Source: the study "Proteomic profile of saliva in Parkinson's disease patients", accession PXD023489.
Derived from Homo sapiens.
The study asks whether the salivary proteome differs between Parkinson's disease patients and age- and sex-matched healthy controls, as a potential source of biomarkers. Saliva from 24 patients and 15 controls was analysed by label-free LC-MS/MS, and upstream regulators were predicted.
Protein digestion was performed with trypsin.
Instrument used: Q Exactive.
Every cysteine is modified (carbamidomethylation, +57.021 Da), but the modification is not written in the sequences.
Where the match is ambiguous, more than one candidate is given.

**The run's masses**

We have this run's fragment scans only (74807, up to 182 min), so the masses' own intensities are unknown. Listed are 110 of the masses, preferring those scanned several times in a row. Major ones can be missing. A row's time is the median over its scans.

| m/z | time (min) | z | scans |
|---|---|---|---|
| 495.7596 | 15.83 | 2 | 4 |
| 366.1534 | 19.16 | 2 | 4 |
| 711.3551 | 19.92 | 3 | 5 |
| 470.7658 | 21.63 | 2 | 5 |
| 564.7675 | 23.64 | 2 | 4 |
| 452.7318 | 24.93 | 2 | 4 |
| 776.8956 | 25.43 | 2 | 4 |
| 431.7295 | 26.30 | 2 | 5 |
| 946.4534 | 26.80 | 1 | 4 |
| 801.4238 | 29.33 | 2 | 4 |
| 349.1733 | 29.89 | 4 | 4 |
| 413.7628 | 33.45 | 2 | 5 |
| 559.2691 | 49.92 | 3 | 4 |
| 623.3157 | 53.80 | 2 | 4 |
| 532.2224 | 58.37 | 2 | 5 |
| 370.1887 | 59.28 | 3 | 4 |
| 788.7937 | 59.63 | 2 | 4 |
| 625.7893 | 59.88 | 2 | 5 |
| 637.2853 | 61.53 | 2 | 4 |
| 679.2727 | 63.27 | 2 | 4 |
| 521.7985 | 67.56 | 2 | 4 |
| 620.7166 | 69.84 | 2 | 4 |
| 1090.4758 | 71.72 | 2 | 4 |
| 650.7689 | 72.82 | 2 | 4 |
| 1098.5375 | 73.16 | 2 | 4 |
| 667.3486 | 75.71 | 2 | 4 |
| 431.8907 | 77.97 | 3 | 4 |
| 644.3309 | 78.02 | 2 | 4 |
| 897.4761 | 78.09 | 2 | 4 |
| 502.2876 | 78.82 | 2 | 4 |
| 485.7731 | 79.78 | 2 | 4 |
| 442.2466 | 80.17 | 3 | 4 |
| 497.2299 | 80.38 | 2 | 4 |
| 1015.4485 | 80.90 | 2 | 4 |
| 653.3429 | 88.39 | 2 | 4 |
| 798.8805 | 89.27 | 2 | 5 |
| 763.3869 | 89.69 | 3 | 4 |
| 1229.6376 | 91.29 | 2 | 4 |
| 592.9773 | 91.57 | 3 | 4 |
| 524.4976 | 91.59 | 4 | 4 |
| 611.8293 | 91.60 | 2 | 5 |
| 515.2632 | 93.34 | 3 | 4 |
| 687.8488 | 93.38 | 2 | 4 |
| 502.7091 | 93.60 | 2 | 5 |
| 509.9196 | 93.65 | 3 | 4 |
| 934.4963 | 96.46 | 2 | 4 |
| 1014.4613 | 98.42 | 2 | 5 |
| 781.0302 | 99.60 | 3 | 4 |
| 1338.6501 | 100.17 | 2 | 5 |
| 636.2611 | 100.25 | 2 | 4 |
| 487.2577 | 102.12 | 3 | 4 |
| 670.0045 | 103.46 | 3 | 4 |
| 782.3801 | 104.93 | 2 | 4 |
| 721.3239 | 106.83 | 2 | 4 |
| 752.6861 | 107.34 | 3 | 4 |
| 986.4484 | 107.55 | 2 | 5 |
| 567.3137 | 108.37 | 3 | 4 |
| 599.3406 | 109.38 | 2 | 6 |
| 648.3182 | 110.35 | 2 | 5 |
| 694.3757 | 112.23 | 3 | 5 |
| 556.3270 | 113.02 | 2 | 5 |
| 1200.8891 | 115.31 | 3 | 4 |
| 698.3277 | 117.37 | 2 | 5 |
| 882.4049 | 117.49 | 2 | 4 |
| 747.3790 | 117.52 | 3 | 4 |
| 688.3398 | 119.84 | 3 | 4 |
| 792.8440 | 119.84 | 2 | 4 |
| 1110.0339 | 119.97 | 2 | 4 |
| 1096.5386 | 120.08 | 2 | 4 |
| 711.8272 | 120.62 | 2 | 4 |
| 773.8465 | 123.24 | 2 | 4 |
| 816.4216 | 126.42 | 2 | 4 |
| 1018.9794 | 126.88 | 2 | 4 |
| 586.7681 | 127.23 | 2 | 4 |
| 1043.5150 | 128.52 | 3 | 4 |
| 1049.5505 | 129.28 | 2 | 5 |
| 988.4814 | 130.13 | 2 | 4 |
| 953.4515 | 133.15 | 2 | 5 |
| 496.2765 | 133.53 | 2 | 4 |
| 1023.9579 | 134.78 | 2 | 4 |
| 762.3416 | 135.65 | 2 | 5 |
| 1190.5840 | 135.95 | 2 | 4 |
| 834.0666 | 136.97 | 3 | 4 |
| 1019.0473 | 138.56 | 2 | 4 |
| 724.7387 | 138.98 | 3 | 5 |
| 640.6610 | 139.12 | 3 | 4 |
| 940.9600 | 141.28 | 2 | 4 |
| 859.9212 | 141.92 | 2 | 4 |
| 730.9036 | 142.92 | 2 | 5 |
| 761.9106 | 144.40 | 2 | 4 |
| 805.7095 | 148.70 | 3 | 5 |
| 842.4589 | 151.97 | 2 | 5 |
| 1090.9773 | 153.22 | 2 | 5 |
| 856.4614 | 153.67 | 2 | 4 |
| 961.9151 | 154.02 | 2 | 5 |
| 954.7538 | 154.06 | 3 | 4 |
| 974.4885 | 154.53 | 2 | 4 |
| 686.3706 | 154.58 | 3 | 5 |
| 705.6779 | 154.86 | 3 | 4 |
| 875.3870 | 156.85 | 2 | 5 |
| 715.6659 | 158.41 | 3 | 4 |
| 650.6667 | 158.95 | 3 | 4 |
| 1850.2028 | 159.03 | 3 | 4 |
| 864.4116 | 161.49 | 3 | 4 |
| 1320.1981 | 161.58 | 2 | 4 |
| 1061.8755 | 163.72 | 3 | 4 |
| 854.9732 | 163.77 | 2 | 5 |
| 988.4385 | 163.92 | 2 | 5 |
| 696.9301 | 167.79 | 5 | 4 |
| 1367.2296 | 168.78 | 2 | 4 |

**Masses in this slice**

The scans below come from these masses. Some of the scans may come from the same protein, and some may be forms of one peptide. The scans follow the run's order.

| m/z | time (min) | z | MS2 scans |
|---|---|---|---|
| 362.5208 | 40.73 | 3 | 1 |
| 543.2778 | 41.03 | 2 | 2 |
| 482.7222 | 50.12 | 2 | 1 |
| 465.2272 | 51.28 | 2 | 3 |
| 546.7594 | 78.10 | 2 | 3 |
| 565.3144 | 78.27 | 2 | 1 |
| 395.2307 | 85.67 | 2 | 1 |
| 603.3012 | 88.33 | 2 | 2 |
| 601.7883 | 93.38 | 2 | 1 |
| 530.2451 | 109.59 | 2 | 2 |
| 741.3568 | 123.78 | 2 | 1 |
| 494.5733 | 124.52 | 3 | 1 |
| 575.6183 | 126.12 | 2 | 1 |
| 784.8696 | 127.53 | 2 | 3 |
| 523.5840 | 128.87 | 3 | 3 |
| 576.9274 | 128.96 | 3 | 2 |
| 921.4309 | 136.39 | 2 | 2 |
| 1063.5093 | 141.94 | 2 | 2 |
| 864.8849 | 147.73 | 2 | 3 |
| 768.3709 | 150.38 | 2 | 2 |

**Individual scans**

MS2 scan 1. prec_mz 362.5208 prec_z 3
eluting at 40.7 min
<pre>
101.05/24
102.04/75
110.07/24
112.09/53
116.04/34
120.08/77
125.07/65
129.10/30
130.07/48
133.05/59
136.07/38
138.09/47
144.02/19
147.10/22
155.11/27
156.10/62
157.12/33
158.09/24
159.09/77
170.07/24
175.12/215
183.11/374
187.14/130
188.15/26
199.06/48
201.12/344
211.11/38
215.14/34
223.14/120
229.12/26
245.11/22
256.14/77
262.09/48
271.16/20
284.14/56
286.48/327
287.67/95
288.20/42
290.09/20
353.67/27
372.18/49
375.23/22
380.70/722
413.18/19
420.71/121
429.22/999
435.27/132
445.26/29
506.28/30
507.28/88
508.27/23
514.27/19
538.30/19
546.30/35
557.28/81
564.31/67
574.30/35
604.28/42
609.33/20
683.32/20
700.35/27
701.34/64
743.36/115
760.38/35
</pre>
Likeliest peptide: EVPWENRR
Confidence in the match: high
Protein: Cystatin-SN (CST1, P01037)
Fragment matches: y1 175.12, y3 445.26, y3 2+ 223.14, y4 574.30, y5 760.38, y5 2+ 380.70, y6 2+ 429.22, y6 3+ 286.48, b2 229.12, y4-NH3 557.28, y5-NH3 743.36, y5-NH3 2+ 372.18, y6-NH3 2+ 420.71, b2-H2O 211.11, a2 201.12, internal PW-CO 256.14, internal PW 284.14, internal PWE 413.18, internal PWENR 683.32, imm(R-NH3) 112.09, imm(W) 159.09

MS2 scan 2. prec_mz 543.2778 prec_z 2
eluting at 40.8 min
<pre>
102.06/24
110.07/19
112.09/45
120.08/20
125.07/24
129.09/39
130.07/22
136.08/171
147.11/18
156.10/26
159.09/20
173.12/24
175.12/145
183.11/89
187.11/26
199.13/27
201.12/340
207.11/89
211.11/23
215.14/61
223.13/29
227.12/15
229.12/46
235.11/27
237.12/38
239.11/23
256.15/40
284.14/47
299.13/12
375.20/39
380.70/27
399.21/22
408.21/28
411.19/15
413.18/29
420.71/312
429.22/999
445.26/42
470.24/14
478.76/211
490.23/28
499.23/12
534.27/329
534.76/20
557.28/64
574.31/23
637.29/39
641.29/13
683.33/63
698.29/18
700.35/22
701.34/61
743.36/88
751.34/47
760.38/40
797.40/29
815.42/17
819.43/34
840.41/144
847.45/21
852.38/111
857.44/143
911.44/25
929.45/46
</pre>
The same neutral mass as scan 1, at another charge and at about the same time. Shared peaks include scan 1's b2, y1, y3, y4, y5, y5 2+ and y6 2+.
Likeliest peptide: EVPWENRR
Confidence in the match: high
Protein: Cystatin-SN (CST1, P01037)
Fragment matches: y1 175.12, y3 445.26, y4 574.31, y5 760.38, y5 2+ 380.70, y6 857.44, y6 2+ 429.22, y7 2+ 478.76, b2 229.12, b5 641.29, b7 911.44, y4-NH3 557.28, y5-NH3 743.36, y6-NH3 840.41, y6-NH3 2+ 420.71, y7-NH3 2+ 470.24, b2-H2O 211.11, a1 102.06, a2 201.12, p-H2O 2+ 534.27, p-NH3 2+ 534.76, internal PW-CO 256.15, internal PW 284.14, internal PWE 413.18, internal PWENR 683.33, imm(R-NH3) 112.09, imm(W) 159.09

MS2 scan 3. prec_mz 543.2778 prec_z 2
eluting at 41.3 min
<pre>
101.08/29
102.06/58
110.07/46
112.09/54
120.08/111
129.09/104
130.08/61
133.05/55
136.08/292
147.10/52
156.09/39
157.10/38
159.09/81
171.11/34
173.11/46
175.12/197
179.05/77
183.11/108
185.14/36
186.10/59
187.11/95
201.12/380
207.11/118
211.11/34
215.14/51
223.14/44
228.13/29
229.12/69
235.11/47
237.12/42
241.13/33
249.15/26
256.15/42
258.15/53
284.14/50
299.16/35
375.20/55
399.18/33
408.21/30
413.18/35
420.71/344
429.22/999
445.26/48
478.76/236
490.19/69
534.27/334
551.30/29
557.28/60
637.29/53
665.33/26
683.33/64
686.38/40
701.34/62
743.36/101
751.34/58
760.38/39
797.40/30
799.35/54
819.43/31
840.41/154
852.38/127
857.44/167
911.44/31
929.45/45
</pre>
Same precursor as scan 2. The peaks in common include scan 2's b2, b7, y1, y3, y5, y6, y6 2+ and y7 2+.
Likeliest peptide: EVPWENRR
Confidence in the match: high
Protein: Cystatin-SN (CST1, P01037)
Fragment matches: y1 175.12, y3 445.26, y5 760.38, y6 857.44, y6 2+ 429.22, y7 2+ 478.76, b2 229.12, b7 911.44, y4-NH3 557.28, y5-NH3 743.36, y6-NH3 840.41, y6-NH3 2+ 420.71, b2-H2O 211.11, a1 102.06, a2 201.12, p-H2O 2+ 534.27, internal PW-CO 256.15, internal PW 284.14, internal PWE 413.18, internal PWENR 683.33, imm(R-NH3) 112.09, imm(W) 159.09

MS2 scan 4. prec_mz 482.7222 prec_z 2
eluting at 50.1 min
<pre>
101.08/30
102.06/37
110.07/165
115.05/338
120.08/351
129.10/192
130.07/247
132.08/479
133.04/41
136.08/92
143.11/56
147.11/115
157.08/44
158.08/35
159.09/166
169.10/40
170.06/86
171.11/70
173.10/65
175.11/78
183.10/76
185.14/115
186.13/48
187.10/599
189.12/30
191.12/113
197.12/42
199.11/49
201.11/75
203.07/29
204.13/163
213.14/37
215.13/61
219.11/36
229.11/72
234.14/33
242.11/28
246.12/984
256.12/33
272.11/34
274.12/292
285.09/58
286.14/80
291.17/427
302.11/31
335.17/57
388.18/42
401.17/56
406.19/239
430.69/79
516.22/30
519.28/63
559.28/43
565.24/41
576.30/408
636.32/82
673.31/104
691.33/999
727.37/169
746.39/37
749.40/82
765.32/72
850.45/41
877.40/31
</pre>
Likeliest peptide: SWDGLDSGK
Confidence in the match: high
Protein: Phosphatidylethanolamine-binding protein 1 (PEBP1, P30086)
Fragment matches: y2 204.13, y3 291.17, y4 406.19, y5 519.28, y6 576.30, y7 691.33, y8 877.40, b2 274.12, y4-H2O 388.18, y7-H2O 673.31, y8-NH3 2+ 430.69, a2 246.12, internal DGLD 401.17, imm(W) 159.09

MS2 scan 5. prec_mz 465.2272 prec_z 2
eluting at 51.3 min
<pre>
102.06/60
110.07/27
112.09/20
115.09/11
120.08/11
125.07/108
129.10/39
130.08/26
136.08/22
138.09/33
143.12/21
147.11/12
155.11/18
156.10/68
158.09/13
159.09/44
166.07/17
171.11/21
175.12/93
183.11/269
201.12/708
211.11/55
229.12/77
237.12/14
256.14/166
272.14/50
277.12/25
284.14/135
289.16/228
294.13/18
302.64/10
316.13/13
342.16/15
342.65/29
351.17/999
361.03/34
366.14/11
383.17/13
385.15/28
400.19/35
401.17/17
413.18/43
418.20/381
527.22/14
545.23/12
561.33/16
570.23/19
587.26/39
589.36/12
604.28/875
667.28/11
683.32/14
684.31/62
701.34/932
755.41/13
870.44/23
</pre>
Relative to scan 1, this peptide measures about 156.10 Da lighter. The peaks in common include that scan's b2 and y1. Moved by the same mass, divided by the ion's charge: scan 1's y3 to 289.16 (y2 here), y4 to 418.20 (y3 here), y5 to 604.28 (y4 here), y5 2+ to 302.64 (y4 2+ here), y6 2+ to 351.17 (y5 2+ here).
Likeliest peptide: EVPWENR
Confidence in the match: high
Protein: Cystatin-SN (CST1, P01037)
Fragment matches: y1 175.12, y2 289.16, y3 418.20, y4 604.28, y4 2+ 302.64, y5 701.34, y5 2+ 351.17, b2 229.12, y2-NH3 272.14, y3-H2O 400.19, y4-NH3 587.26, y4-NH3 2+ 294.13, y5-H2O 683.32, y5-NH3 684.31, b2-H2O 211.11, a1 102.06, a2 201.12, internal PW-CO 256.14, internal PW 284.14, internal WE 316.13, internal PWE 413.18, internal PWEN 527.22, imm(R-NH3) 112.09, imm(W) 159.09

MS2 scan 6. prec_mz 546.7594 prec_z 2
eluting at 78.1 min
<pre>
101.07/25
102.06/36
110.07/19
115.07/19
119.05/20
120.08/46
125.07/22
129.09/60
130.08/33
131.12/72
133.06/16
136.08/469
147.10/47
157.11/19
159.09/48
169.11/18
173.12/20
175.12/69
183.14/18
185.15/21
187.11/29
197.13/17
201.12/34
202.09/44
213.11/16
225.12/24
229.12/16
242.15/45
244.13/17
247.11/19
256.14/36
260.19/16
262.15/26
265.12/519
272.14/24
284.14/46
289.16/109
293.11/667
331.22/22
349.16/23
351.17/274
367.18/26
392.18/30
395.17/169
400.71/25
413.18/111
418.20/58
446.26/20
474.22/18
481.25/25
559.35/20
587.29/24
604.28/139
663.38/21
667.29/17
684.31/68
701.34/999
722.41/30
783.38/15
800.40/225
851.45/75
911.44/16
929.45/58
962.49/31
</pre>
Against scan 5, this peptide measures about 163.06 Da heavier. Recurring here: scan 5's y1, y2, y3, y4, y5 and y5 2+. Shifted by that mass: that scan's b2 to 392.18 (b3 here).
Likeliest peptide: YEVPWENR
Confidence in the match: high
Protein: Cystatin-SN (CST1, P01037)
Fragment matches: y1 175.12, y2 289.16, y3 418.20, y4 604.28, y5 701.34, y5 2+ 351.17, y6 800.40, y6 2+ 400.71, y7 929.45, b2 293.11, b3 392.18, y1-H2O 157.11, y5-NH3 684.31, y6-NH3 783.38, y7-H2O 911.44, a2 265.12, internal VP 197.13, internal PW-CO 256.14, internal PW 284.14, internal PWE-H2O 395.17, internal PWE 413.18, imm(E) 102.06, imm(Y) 136.08

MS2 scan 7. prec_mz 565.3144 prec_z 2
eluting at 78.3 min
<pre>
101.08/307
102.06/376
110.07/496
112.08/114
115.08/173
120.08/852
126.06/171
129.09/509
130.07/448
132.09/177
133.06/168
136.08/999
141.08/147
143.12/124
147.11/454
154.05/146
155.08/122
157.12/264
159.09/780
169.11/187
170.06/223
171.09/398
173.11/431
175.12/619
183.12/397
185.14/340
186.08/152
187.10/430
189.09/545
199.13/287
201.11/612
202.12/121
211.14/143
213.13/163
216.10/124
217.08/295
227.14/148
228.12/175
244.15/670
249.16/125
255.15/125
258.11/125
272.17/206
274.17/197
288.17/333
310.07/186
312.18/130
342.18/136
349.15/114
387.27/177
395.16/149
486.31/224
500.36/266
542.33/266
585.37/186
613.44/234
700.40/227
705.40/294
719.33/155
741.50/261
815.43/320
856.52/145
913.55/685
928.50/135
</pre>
Likeliest peptide: SEGDQLLIVR
Confidence in the match: high
Protein: V-set and immunoglobulin domain-containing protein 10-like (VSIG10L, Q86VR7)
Fragment matches: y1 175.12, y3 387.27, y4 500.36, y5 613.44, y6 741.50, y7 856.52, y8 913.55, b2 217.08, a2 189.09, imm(E) 102.06

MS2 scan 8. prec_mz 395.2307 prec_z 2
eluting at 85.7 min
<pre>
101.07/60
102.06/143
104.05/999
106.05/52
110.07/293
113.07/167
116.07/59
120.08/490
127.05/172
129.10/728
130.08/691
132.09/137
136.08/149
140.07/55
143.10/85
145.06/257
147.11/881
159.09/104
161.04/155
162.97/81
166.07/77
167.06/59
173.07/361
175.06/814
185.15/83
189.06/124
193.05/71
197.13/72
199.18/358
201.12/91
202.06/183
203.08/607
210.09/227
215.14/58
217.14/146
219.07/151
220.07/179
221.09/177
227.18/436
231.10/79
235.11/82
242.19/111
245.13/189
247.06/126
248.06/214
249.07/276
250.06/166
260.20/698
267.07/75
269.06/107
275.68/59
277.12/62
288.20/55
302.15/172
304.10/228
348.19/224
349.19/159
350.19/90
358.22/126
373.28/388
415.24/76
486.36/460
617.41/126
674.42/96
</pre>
Likeliest peptide: DGMLLLK
Confidence in the match: high
Protein: Liver carboxylesterase 1 (CES1, P23141)
Fragment matches: y1 147.11, y2 260.20, y3 373.28, y4 486.36, y5 617.41, y6 674.42, b3 304.10, y2-H2O 242.19, a2 145.06, internal GML 302.15, internal MLL 358.22, internal GMLL 415.24, imm(M) 104.05

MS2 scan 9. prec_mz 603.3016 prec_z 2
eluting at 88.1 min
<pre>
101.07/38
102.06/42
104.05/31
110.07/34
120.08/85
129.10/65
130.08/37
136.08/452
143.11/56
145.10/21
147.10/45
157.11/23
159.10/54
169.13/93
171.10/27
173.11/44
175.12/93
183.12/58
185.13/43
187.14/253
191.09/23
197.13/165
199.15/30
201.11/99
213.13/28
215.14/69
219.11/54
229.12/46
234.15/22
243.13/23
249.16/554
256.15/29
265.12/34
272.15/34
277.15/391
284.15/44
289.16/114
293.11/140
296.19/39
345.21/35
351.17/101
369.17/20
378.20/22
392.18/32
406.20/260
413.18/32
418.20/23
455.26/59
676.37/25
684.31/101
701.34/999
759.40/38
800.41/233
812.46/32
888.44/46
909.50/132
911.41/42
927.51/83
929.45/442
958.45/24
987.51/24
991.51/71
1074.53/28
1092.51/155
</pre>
Against scan 6, the neutral mass is about 113.08 Da heavier. Shared peaks include scan 6's y1, y2, y3, y5, y5 2+, y6 and y7. Shifted by that mass: that scan's b2 to 406.20 (b3 here).
Likeliest peptide: IYEVPWENR
Confidence in the match: high
Protein: Cystatin-SN (CST1, P01037)
Fragment matches: y1 175.12, y2 289.16, y3 418.20, y5 701.34, y5 2+ 351.17, y6 800.41, y7 929.45, y8 1092.51, b2 277.15, b3 406.20, y1-H2O 157.11, y5-NH3 684.31, a2 249.16, a3 378.20, internal VP 197.13, internal EV 229.12, internal YE-CO 265.12, internal YE 293.11, internal YEV 392.18, internal PWE 413.18, imm(E) 102.06, imm(Y) 136.08

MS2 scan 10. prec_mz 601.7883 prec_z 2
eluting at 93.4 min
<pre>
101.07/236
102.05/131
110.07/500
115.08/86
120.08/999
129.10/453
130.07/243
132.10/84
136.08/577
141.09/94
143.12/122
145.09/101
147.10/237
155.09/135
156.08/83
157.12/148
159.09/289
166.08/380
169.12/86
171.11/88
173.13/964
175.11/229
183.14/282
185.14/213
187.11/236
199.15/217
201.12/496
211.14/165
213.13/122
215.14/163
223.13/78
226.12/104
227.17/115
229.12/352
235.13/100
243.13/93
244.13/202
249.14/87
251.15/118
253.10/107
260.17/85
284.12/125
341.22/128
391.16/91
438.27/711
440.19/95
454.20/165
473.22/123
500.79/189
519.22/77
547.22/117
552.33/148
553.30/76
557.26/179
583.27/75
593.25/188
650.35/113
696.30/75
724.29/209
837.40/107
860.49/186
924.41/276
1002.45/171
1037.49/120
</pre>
Likeliest peptide: none found

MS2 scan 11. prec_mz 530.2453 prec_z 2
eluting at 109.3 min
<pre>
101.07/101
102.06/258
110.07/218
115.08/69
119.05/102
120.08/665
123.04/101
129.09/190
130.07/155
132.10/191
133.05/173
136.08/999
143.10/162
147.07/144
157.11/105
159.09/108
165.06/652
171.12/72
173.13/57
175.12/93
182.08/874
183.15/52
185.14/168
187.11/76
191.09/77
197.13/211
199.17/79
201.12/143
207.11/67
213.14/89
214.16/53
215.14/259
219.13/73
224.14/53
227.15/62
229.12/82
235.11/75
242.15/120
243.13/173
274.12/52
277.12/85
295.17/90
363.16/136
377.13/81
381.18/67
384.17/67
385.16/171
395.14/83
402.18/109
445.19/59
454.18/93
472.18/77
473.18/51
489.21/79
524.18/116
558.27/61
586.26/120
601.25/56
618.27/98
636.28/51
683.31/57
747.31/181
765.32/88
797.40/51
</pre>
Likeliest peptide: QLCSFEIY
Confidence in the match: high
Protein: Cystatin-SN (CST1, P01037) (or a close relative)
Fragment matches: y1 182.08, y2 295.17, b2 242.15, b3 402.18, b4 489.21, b5 636.28, b6 765.32, b2-H2O 224.14, b3-H2O 384.17, b4-NH3 472.18, b5-H2O 618.27, b6-H2O 747.31, a1 101.07, a2 214.16, internal CSF-H2O 377.13, internal CSF 395.14, internal CSFE 524.18, imm(E) 102.06, imm(F) 120.08, imm(Y) 136.08

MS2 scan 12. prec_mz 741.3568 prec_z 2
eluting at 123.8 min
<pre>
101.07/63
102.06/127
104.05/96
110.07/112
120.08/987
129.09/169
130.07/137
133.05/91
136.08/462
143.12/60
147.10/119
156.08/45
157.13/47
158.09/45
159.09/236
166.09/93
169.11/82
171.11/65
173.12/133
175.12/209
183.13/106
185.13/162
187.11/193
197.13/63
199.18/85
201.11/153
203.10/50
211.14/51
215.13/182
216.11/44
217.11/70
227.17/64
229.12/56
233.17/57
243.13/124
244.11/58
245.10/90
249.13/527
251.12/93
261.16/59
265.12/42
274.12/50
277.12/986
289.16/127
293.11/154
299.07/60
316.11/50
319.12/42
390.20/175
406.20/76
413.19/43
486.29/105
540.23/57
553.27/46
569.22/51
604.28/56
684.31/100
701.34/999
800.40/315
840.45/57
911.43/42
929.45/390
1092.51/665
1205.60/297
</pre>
Relative to scan 9, this peptide measures about 276.11 Da heavier. Shared peaks include that scan's y1, y2, y5, y6, y7 and y8. Shifted by that mass: scan 9's b2 to 553.27 (b4 here).
Likeliest peptide: FEIYEVPWENR
Confidence in the match: high
Protein: Cystatin-SN (CST1, P01037)
Fragment matches: y1 175.12, y2 289.16, y4 604.28, y5 701.34, y6 800.40, y7 929.45, y8 1092.51, y9 1205.60, b3 390.20, b4 553.27, y1-NH3 158.09, y5-NH3 684.31, y7-H2O 911.43, internal VP 197.13, internal EV 229.12, internal YE-CO 265.12, internal YE 293.11, internal EIY 406.20, internal PWE 413.19, imm(E) 102.06, imm(F) 120.08, imm(Y) 136.08, imm(W) 159.09

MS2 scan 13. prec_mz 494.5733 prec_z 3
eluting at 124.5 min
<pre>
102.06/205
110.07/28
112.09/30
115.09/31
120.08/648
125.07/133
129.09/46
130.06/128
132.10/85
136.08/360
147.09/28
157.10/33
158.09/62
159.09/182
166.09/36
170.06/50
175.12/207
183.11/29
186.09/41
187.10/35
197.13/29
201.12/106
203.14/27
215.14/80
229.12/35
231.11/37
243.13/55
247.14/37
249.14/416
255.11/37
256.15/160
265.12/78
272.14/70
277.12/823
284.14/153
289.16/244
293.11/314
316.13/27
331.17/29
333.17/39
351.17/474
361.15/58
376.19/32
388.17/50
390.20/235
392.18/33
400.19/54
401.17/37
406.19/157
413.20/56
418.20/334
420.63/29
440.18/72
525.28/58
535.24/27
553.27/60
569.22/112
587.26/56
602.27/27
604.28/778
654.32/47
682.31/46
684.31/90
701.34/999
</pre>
The same neutral mass as scan 12, at another charge. Recurring here: that scan's b3, b4, y1, y2, y4 and y5.
Likeliest peptide: FEIYEVPWENR
Confidence in the match: high
Protein: Cystatin-SN (CST1, P01037)
Fragment matches: y1 175.12, y2 289.16, y3 418.20, y4 604.28, y5 701.34, y5 2+ 351.17, b3 390.20, b4 553.27, b5 682.31, y1-NH3 158.09, y2-NH3 272.14, y3-H2O 400.19, y4-NH3 587.26, y5-NH3 684.31, a5 654.32, internal VP 197.13, internal EV-CO 201.12, internal EI-CO 215.14, internal EV 229.12, internal EI 243.13, internal PW-CO 256.15, internal YE-CO 265.12, internal PW 284.14, internal YE 293.11, internal WE 316.13, internal EIYE 535.24, imm(E) 102.06, imm(R-NH3) 112.09, imm(F) 120.08, imm(Y) 136.08, imm(W) 159.09

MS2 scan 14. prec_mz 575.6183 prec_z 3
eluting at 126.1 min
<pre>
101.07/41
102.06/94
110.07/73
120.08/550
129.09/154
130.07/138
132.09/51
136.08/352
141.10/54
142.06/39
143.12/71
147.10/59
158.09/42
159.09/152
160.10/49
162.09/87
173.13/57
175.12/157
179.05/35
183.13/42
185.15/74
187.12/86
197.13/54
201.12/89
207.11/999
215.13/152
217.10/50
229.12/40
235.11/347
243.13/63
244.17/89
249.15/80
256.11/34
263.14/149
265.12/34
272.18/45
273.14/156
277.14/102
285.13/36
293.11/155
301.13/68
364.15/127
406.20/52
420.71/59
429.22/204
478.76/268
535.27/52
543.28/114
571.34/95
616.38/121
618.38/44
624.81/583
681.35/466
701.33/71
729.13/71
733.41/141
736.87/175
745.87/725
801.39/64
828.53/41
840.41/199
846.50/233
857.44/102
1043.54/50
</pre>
Against scan 2, this peptide measures about 639.29 Da heavier. Recurring here: scan 2's y1, y6, y6 2+ and y7 2+.
Likeliest peptide: SFEIYEVPWENRR
Confidence in the match: high
Protein: Cystatin-SN (CST1, P01037)
Fragment matches: y1 175.12, y6 857.44, y6 2+ 429.22, y7 2+ 478.76, y8 2+ 543.28, y9 2+ 624.81, y10 2+ 681.35, y11 2+ 745.87, b2 235.11, b3 364.15, y1-NH3 158.09, y6-NH3 840.41, y6-NH3 2+ 420.71, y11-H2O 2+ 736.87, a2 207.11, internal EV 229.12, internal EI 243.13, internal YE-CO 265.12, internal YE 293.11, internal EIY 406.20, imm(E) 102.06, imm(F) 120.08, imm(Y) 136.08, imm(W) 159.09

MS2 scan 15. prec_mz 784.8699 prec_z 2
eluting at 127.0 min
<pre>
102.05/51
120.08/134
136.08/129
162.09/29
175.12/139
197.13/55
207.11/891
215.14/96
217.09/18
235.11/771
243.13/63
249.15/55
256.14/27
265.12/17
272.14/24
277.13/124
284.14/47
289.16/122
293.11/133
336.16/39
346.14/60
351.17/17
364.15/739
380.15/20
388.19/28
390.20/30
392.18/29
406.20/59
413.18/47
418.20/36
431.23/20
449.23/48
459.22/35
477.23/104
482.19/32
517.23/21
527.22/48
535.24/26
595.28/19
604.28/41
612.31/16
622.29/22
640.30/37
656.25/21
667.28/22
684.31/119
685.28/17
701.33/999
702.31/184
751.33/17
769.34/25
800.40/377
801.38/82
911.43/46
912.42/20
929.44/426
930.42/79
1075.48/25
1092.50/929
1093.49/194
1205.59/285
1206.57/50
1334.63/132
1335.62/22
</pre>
Relative to scan 12, this peptide measures about 87.03 Da heavier. The peaks in common include that scan's y1, y2, y4, y5, y6, y7, y8 and y9. Shifted by that mass: that scan's b3 to 477.23 (b4 here), b4 to 640.30 (b5 here).
Likeliest peptide: SFEIYEVPWENR
Confidence in the match: high
Protein: Cystatin-SN (CST1, P01037)
Fragment matches: y1 175.12, y2 289.16, y3 418.20, y4 604.28, y5 701.33, y6 800.40, y7 929.44, y8 1092.50, y9 1205.59, y10 1334.63, b2 235.11, b3 364.15, b4 477.23, b5 640.30, b6 769.34, y2-NH3 272.14, y5-NH3 684.31, y7-H2O 911.43, y7-NH3 912.42, y8-NH3 1075.48, b3-H2O 346.14, b4-H2O 459.22, b5-H2O 622.29, b6-H2O 751.33, a2 207.11, a3 336.16, a4 449.23, internal VP 197.13, internal EI-CO 215.14, internal EI 243.13, internal PW-CO 256.14, internal YE-CO 265.12, internal PW 284.14, internal YE 293.11, internal EIY-H2O 388.19, internal FEI 390.20, internal YEV 392.18, internal EIY 406.20, internal EIYE 535.24, imm(E) 102.05, imm(F) 120.08, imm(Y) 136.08

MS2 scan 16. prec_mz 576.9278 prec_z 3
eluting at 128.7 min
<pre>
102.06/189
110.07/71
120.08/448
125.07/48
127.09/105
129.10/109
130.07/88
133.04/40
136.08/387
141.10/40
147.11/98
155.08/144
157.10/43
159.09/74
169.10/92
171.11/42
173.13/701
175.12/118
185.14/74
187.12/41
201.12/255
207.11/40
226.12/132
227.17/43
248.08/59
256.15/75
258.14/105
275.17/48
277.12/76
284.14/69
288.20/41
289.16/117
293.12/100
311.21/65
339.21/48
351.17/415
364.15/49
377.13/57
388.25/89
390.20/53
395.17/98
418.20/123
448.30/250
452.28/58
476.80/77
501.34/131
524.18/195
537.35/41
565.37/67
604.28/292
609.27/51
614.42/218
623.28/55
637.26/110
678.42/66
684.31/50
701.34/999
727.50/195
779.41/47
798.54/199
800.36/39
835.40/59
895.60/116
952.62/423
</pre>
Against scan 15, this peptide measures about 160.04 Da heavier. The peaks in common include that scan's y1, y2, y3, y4 and y5. Moved by the same mass: that scan's b3 to 524.18 (b4 here), b4 to 637.26 (b5 here).
Likeliest peptide: CSFEIYEVPWENR
Confidence in the match: high
Protein: Cystatin-SN (CST1, P01037)
Fragment matches: y1 175.12, y2 289.16, y3 418.20, y4 604.28, y5 701.34, y5 2+ 351.17, b4 524.18, b5 637.26, y5-NH3 684.31, b3-H2O 377.13, a1 133.04, a5 609.27, internal SFE 364.15, internal FEI 390.20, imm(E) 102.06, imm(F) 120.08, imm(Y) 136.08, imm(W) 159.09

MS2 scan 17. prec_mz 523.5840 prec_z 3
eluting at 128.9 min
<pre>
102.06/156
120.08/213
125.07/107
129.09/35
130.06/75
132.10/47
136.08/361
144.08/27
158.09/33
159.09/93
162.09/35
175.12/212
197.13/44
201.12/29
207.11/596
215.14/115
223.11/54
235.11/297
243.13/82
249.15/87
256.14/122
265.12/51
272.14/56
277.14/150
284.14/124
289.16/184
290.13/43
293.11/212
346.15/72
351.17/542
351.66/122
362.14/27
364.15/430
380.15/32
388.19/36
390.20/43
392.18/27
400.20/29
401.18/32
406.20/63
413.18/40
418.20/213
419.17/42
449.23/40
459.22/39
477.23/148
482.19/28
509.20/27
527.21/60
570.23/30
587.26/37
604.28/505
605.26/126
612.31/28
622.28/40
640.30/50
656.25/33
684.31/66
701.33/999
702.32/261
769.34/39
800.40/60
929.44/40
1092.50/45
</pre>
Same neutral mass as scan 15, in a different charge state, but 2 min later. Shared peaks include scan 15's y1, y2, y3, y4, y5, y6, y7 and y8.
Likeliest peptide: SFEIYEVPWENR
Confidence in the match: high
Protein: Cystatin-SN (CST1, P01037)
Fragment matches: y1 175.12, y2 289.16, y3 418.20, y4 604.28, y5 701.33, y5 2+ 351.17, y6 800.40, y7 929.44, y8 1092.50, b2 235.11, b3 364.15, b4 477.23, b5 640.30, b6 769.34, y1-NH3 158.09, y3-H2O 400.20, y3-NH3 401.18, y4-NH3 587.26, y5-NH3 684.31, b4-H2O 459.22, b5-H2O 622.28, a2 207.11, internal VP 197.13, internal EI-CO 215.14, internal EI 243.13, internal PW-CO 256.14, internal YE-CO 265.12, internal PW 284.14, internal YE 293.11, internal EIY-H2O 388.19, internal FEI 390.20, internal YEV 392.18, internal EIY 406.20, internal PWE 413.18, imm(E) 102.06, imm(F) 120.08, imm(Y) 136.08, imm(W) 159.09

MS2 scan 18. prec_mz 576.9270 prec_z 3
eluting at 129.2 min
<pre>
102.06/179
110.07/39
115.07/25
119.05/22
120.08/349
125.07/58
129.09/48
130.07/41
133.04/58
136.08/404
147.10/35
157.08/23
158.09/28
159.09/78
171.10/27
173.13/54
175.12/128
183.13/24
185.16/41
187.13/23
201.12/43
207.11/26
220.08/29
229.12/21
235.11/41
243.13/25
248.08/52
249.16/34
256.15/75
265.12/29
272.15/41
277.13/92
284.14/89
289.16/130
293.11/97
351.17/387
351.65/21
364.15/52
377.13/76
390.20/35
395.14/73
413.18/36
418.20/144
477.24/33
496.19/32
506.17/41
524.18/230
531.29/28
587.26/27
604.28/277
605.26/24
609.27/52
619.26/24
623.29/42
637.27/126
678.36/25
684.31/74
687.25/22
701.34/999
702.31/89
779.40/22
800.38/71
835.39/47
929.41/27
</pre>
Same precursor as scan 16. Recurring here: scan 16's b4, b5, y1, y2, y3, y4, y5 and y5 2+.
Likeliest peptide: CSFEIYEVPWENR
Confidence in the match: high
Protein: Cystatin-SN (CST1, P01037)
Fragment matches: y1 175.12, y2 289.16, y3 418.20, y4 604.28, y5 701.34, y5 2+ 351.17, b3 395.14, b4 524.18, b5 637.27, y1-NH3 158.09, y4-NH3 587.26, y5-NH3 684.31, b3-H2O 377.13, b4-H2O 506.17, b5-H2O 619.26, a1 133.04, a4 496.19, internal SF-CO 207.11, internal SF 235.11, internal PW-CO 256.15, internal YE-CO 265.12, internal PW 284.14, internal YE 293.11, internal SFE 364.15, internal FEI 390.20, internal PWE 413.18, internal SFEI 477.24, imm(E) 102.06, imm(F) 120.08, imm(Y) 136.08

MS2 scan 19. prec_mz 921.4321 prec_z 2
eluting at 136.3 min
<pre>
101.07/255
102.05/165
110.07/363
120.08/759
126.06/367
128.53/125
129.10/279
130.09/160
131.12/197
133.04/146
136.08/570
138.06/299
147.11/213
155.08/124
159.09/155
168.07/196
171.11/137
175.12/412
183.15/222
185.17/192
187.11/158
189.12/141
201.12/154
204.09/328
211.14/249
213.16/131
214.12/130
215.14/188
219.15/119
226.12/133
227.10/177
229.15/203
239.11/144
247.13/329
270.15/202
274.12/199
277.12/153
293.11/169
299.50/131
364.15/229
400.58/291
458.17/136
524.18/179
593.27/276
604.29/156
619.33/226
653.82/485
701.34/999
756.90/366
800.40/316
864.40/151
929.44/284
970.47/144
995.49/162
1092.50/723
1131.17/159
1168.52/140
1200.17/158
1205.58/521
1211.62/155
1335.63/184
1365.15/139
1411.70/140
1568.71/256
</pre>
Against scan 16, the neutral mass is about 113.09 Da heavier. The peaks in common include that scan's y1, y4 and y5.
Likeliest peptide: LCSFEIYEVPWENR
Confidence in the match: high
Protein: Cystatin-SN (CST1, P01037)
Fragment matches: y1 175.12, y4 604.29, y5 701.34, y6 800.40, y7 929.44, y8 1092.50, y9 1205.58, y12 1568.71, b2 274.12, internal SFE 364.15, internal CSFE 524.18, imm(E) 102.05, imm(F) 120.08, imm(C(cam)) 133.04, imm(Y) 136.08, imm(W) 159.09

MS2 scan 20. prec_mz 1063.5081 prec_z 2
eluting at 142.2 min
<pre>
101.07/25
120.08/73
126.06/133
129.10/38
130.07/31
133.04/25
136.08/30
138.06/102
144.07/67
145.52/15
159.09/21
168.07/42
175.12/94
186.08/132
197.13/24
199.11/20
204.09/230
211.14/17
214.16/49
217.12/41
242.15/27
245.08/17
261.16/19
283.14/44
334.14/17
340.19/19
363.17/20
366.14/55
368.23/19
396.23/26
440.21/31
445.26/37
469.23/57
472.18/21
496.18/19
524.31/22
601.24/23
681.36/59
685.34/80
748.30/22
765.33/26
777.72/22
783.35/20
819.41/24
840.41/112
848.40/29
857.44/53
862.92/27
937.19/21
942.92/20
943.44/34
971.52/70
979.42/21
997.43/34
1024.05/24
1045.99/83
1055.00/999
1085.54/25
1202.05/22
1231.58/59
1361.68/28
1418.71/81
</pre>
Against scan 14, the neutral mass is about 401.17 Da heavier. Recurring here: that scan's y1, y6 and y10 2+. Moved by the same mass: scan 14's b3 to 765.33 (b6 here).
Likeliest peptide: QLCSFEIYEVPWENRR
Confidence in the match: high
Protein: Cystatin-SN (CST1, P01037)
Fragment matches: y1 175.12, y3 445.26, y6 857.44, y8 1085.54, y10 1361.68, y10 2+ 681.36, y12 2+ 819.41, y13 2+ 862.92, y14 2+ 942.92, b2 242.15, b6 765.33, y6-NH3 840.41, y9-NH3 1231.58, b4-NH3 472.18, b6-NH3 748.30, a1 101.07, a2 214.16, p-NH3 2+ 1055.00, internal VP 197.13, imm(F) 120.08, imm(C(cam)) 133.04, imm(Y) 136.08, imm(W) 159.09

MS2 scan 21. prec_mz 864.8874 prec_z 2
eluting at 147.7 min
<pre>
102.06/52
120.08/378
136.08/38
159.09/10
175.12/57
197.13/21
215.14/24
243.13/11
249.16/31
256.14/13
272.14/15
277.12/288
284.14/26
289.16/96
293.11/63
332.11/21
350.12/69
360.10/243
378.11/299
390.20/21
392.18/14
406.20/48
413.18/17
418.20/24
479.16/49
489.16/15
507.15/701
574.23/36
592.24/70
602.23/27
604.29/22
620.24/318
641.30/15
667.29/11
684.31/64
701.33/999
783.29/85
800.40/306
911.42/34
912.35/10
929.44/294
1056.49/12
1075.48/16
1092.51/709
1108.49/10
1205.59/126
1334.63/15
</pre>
The same neutral mass as scan 18, in a different charge state, but 19 min later. Shared peaks include that scan's y1, y2, y3, y4 and y5.
Likeliest peptide: CSFEIYEVPWENR
Confidence in the match: high
Protein: Cystatin-SN (CST1, P01037)
Fragment matches: y1 175.12, y2 289.16, y3 418.20, y4 604.29, y5 701.33, y6 800.40, y7 929.44, y8 1092.51, y9 1205.59, y10 1334.63, y2-NH3 272.14, y5-NH3 684.31, y8-NH3 1075.48, internal VP 197.13, internal EI-CO 215.14, internal EI 243.13, internal PW-CO 256.14, internal PW 284.14, internal YE 293.11, internal FEI 390.20, internal YEV 392.18, internal EIY 406.20, internal PWE 413.18, imm(E) 102.06, imm(F) 120.08, imm(Y) 136.08, imm(W) 159.09

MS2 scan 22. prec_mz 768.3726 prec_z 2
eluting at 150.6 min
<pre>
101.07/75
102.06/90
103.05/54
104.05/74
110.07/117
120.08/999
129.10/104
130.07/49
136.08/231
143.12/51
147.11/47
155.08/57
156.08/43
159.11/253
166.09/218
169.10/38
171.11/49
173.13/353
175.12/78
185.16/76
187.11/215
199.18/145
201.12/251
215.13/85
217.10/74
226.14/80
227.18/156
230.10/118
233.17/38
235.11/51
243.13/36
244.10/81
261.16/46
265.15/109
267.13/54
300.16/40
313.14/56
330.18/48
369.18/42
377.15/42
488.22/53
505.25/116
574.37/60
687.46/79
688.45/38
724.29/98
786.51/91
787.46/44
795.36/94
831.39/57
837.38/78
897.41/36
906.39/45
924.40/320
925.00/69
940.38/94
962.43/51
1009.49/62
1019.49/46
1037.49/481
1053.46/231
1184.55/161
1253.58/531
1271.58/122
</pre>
Likeliest peptide: TVIGDHGDELFSVF
Confidence in the match: high
Protein: Liver carboxylesterase 1 (CES1, P23141)
Fragment matches: y1 166.09, y2 265.15, b2 201.12, b8 795.36, b9 924.40, b10 1037.49, b11 1184.55, b12 1271.58, b9-H2O 906.39, b10-H2O 1019.49, b12-H2O 1253.58, a2 173.13, a10 1009.49, internal IG-CO 143.12, internal IG 171.11, internal FS-H2O 217.10, internal LF-CO 233.17, internal FS 235.11, internal EL 243.13, internal LF 261.16, imm(E) 102.06, imm(H) 110.07, imm(F) 120.08

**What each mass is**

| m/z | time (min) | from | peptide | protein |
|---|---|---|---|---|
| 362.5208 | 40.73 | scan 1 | EVPWENRR | CST1 |
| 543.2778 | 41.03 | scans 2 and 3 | EVPWENRR | CST1 |
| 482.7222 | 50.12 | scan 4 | SWDGLDSGK | PEBP1 |
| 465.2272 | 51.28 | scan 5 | EVPWENR | CST1 |
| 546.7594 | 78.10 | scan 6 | YEVPWENR | CST1 |
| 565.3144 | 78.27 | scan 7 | SEGDQLLIVR | VSIG10L |
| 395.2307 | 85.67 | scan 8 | DGMLLLK | CES1 |
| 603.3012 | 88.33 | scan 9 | IYEVPWENR | CST1 |
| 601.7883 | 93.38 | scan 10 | not assigned | - |
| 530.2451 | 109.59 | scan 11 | QLCSFEIY | CST1 (or a close relative) |
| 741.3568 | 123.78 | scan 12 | FEIYEVPWENR | CST1 |
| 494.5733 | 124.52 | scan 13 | FEIYEVPWENR | CST1 |
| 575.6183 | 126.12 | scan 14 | SFEIYEVPWENRR | CST1 |
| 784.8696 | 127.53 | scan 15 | SFEIYEVPWENR | CST1 |
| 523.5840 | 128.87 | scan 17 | SFEIYEVPWENR | CST1 |
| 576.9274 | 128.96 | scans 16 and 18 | CSFEIYEVPWENR | CST1 |
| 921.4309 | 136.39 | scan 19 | LCSFEIYEVPWENR | CST1 |
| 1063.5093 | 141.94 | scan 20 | QLCSFEIYEVPWENRR | CST1 |
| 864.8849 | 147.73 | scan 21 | CSFEIYEVPWENR | CST1 |
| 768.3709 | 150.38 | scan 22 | TVIGDHGDELFSVF | CES1 |

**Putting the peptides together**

- Scans 1, 2, 3, 5, 6, 9, 11, 12, 13, 14, 15, 16, 17, 18, 19, 20 and 21: 11 peptides of Cystatin-SN (CST1, P01037). These scans cover residues 116-131 of its 141 residues. 1 of the peptides could also come from a close relative.
- Scans 8 and 22: 2 peptides of Liver carboxylesterase 1 (CES1, P23141). These scans cover residues 324-330 and 463-476 of its 567 residues.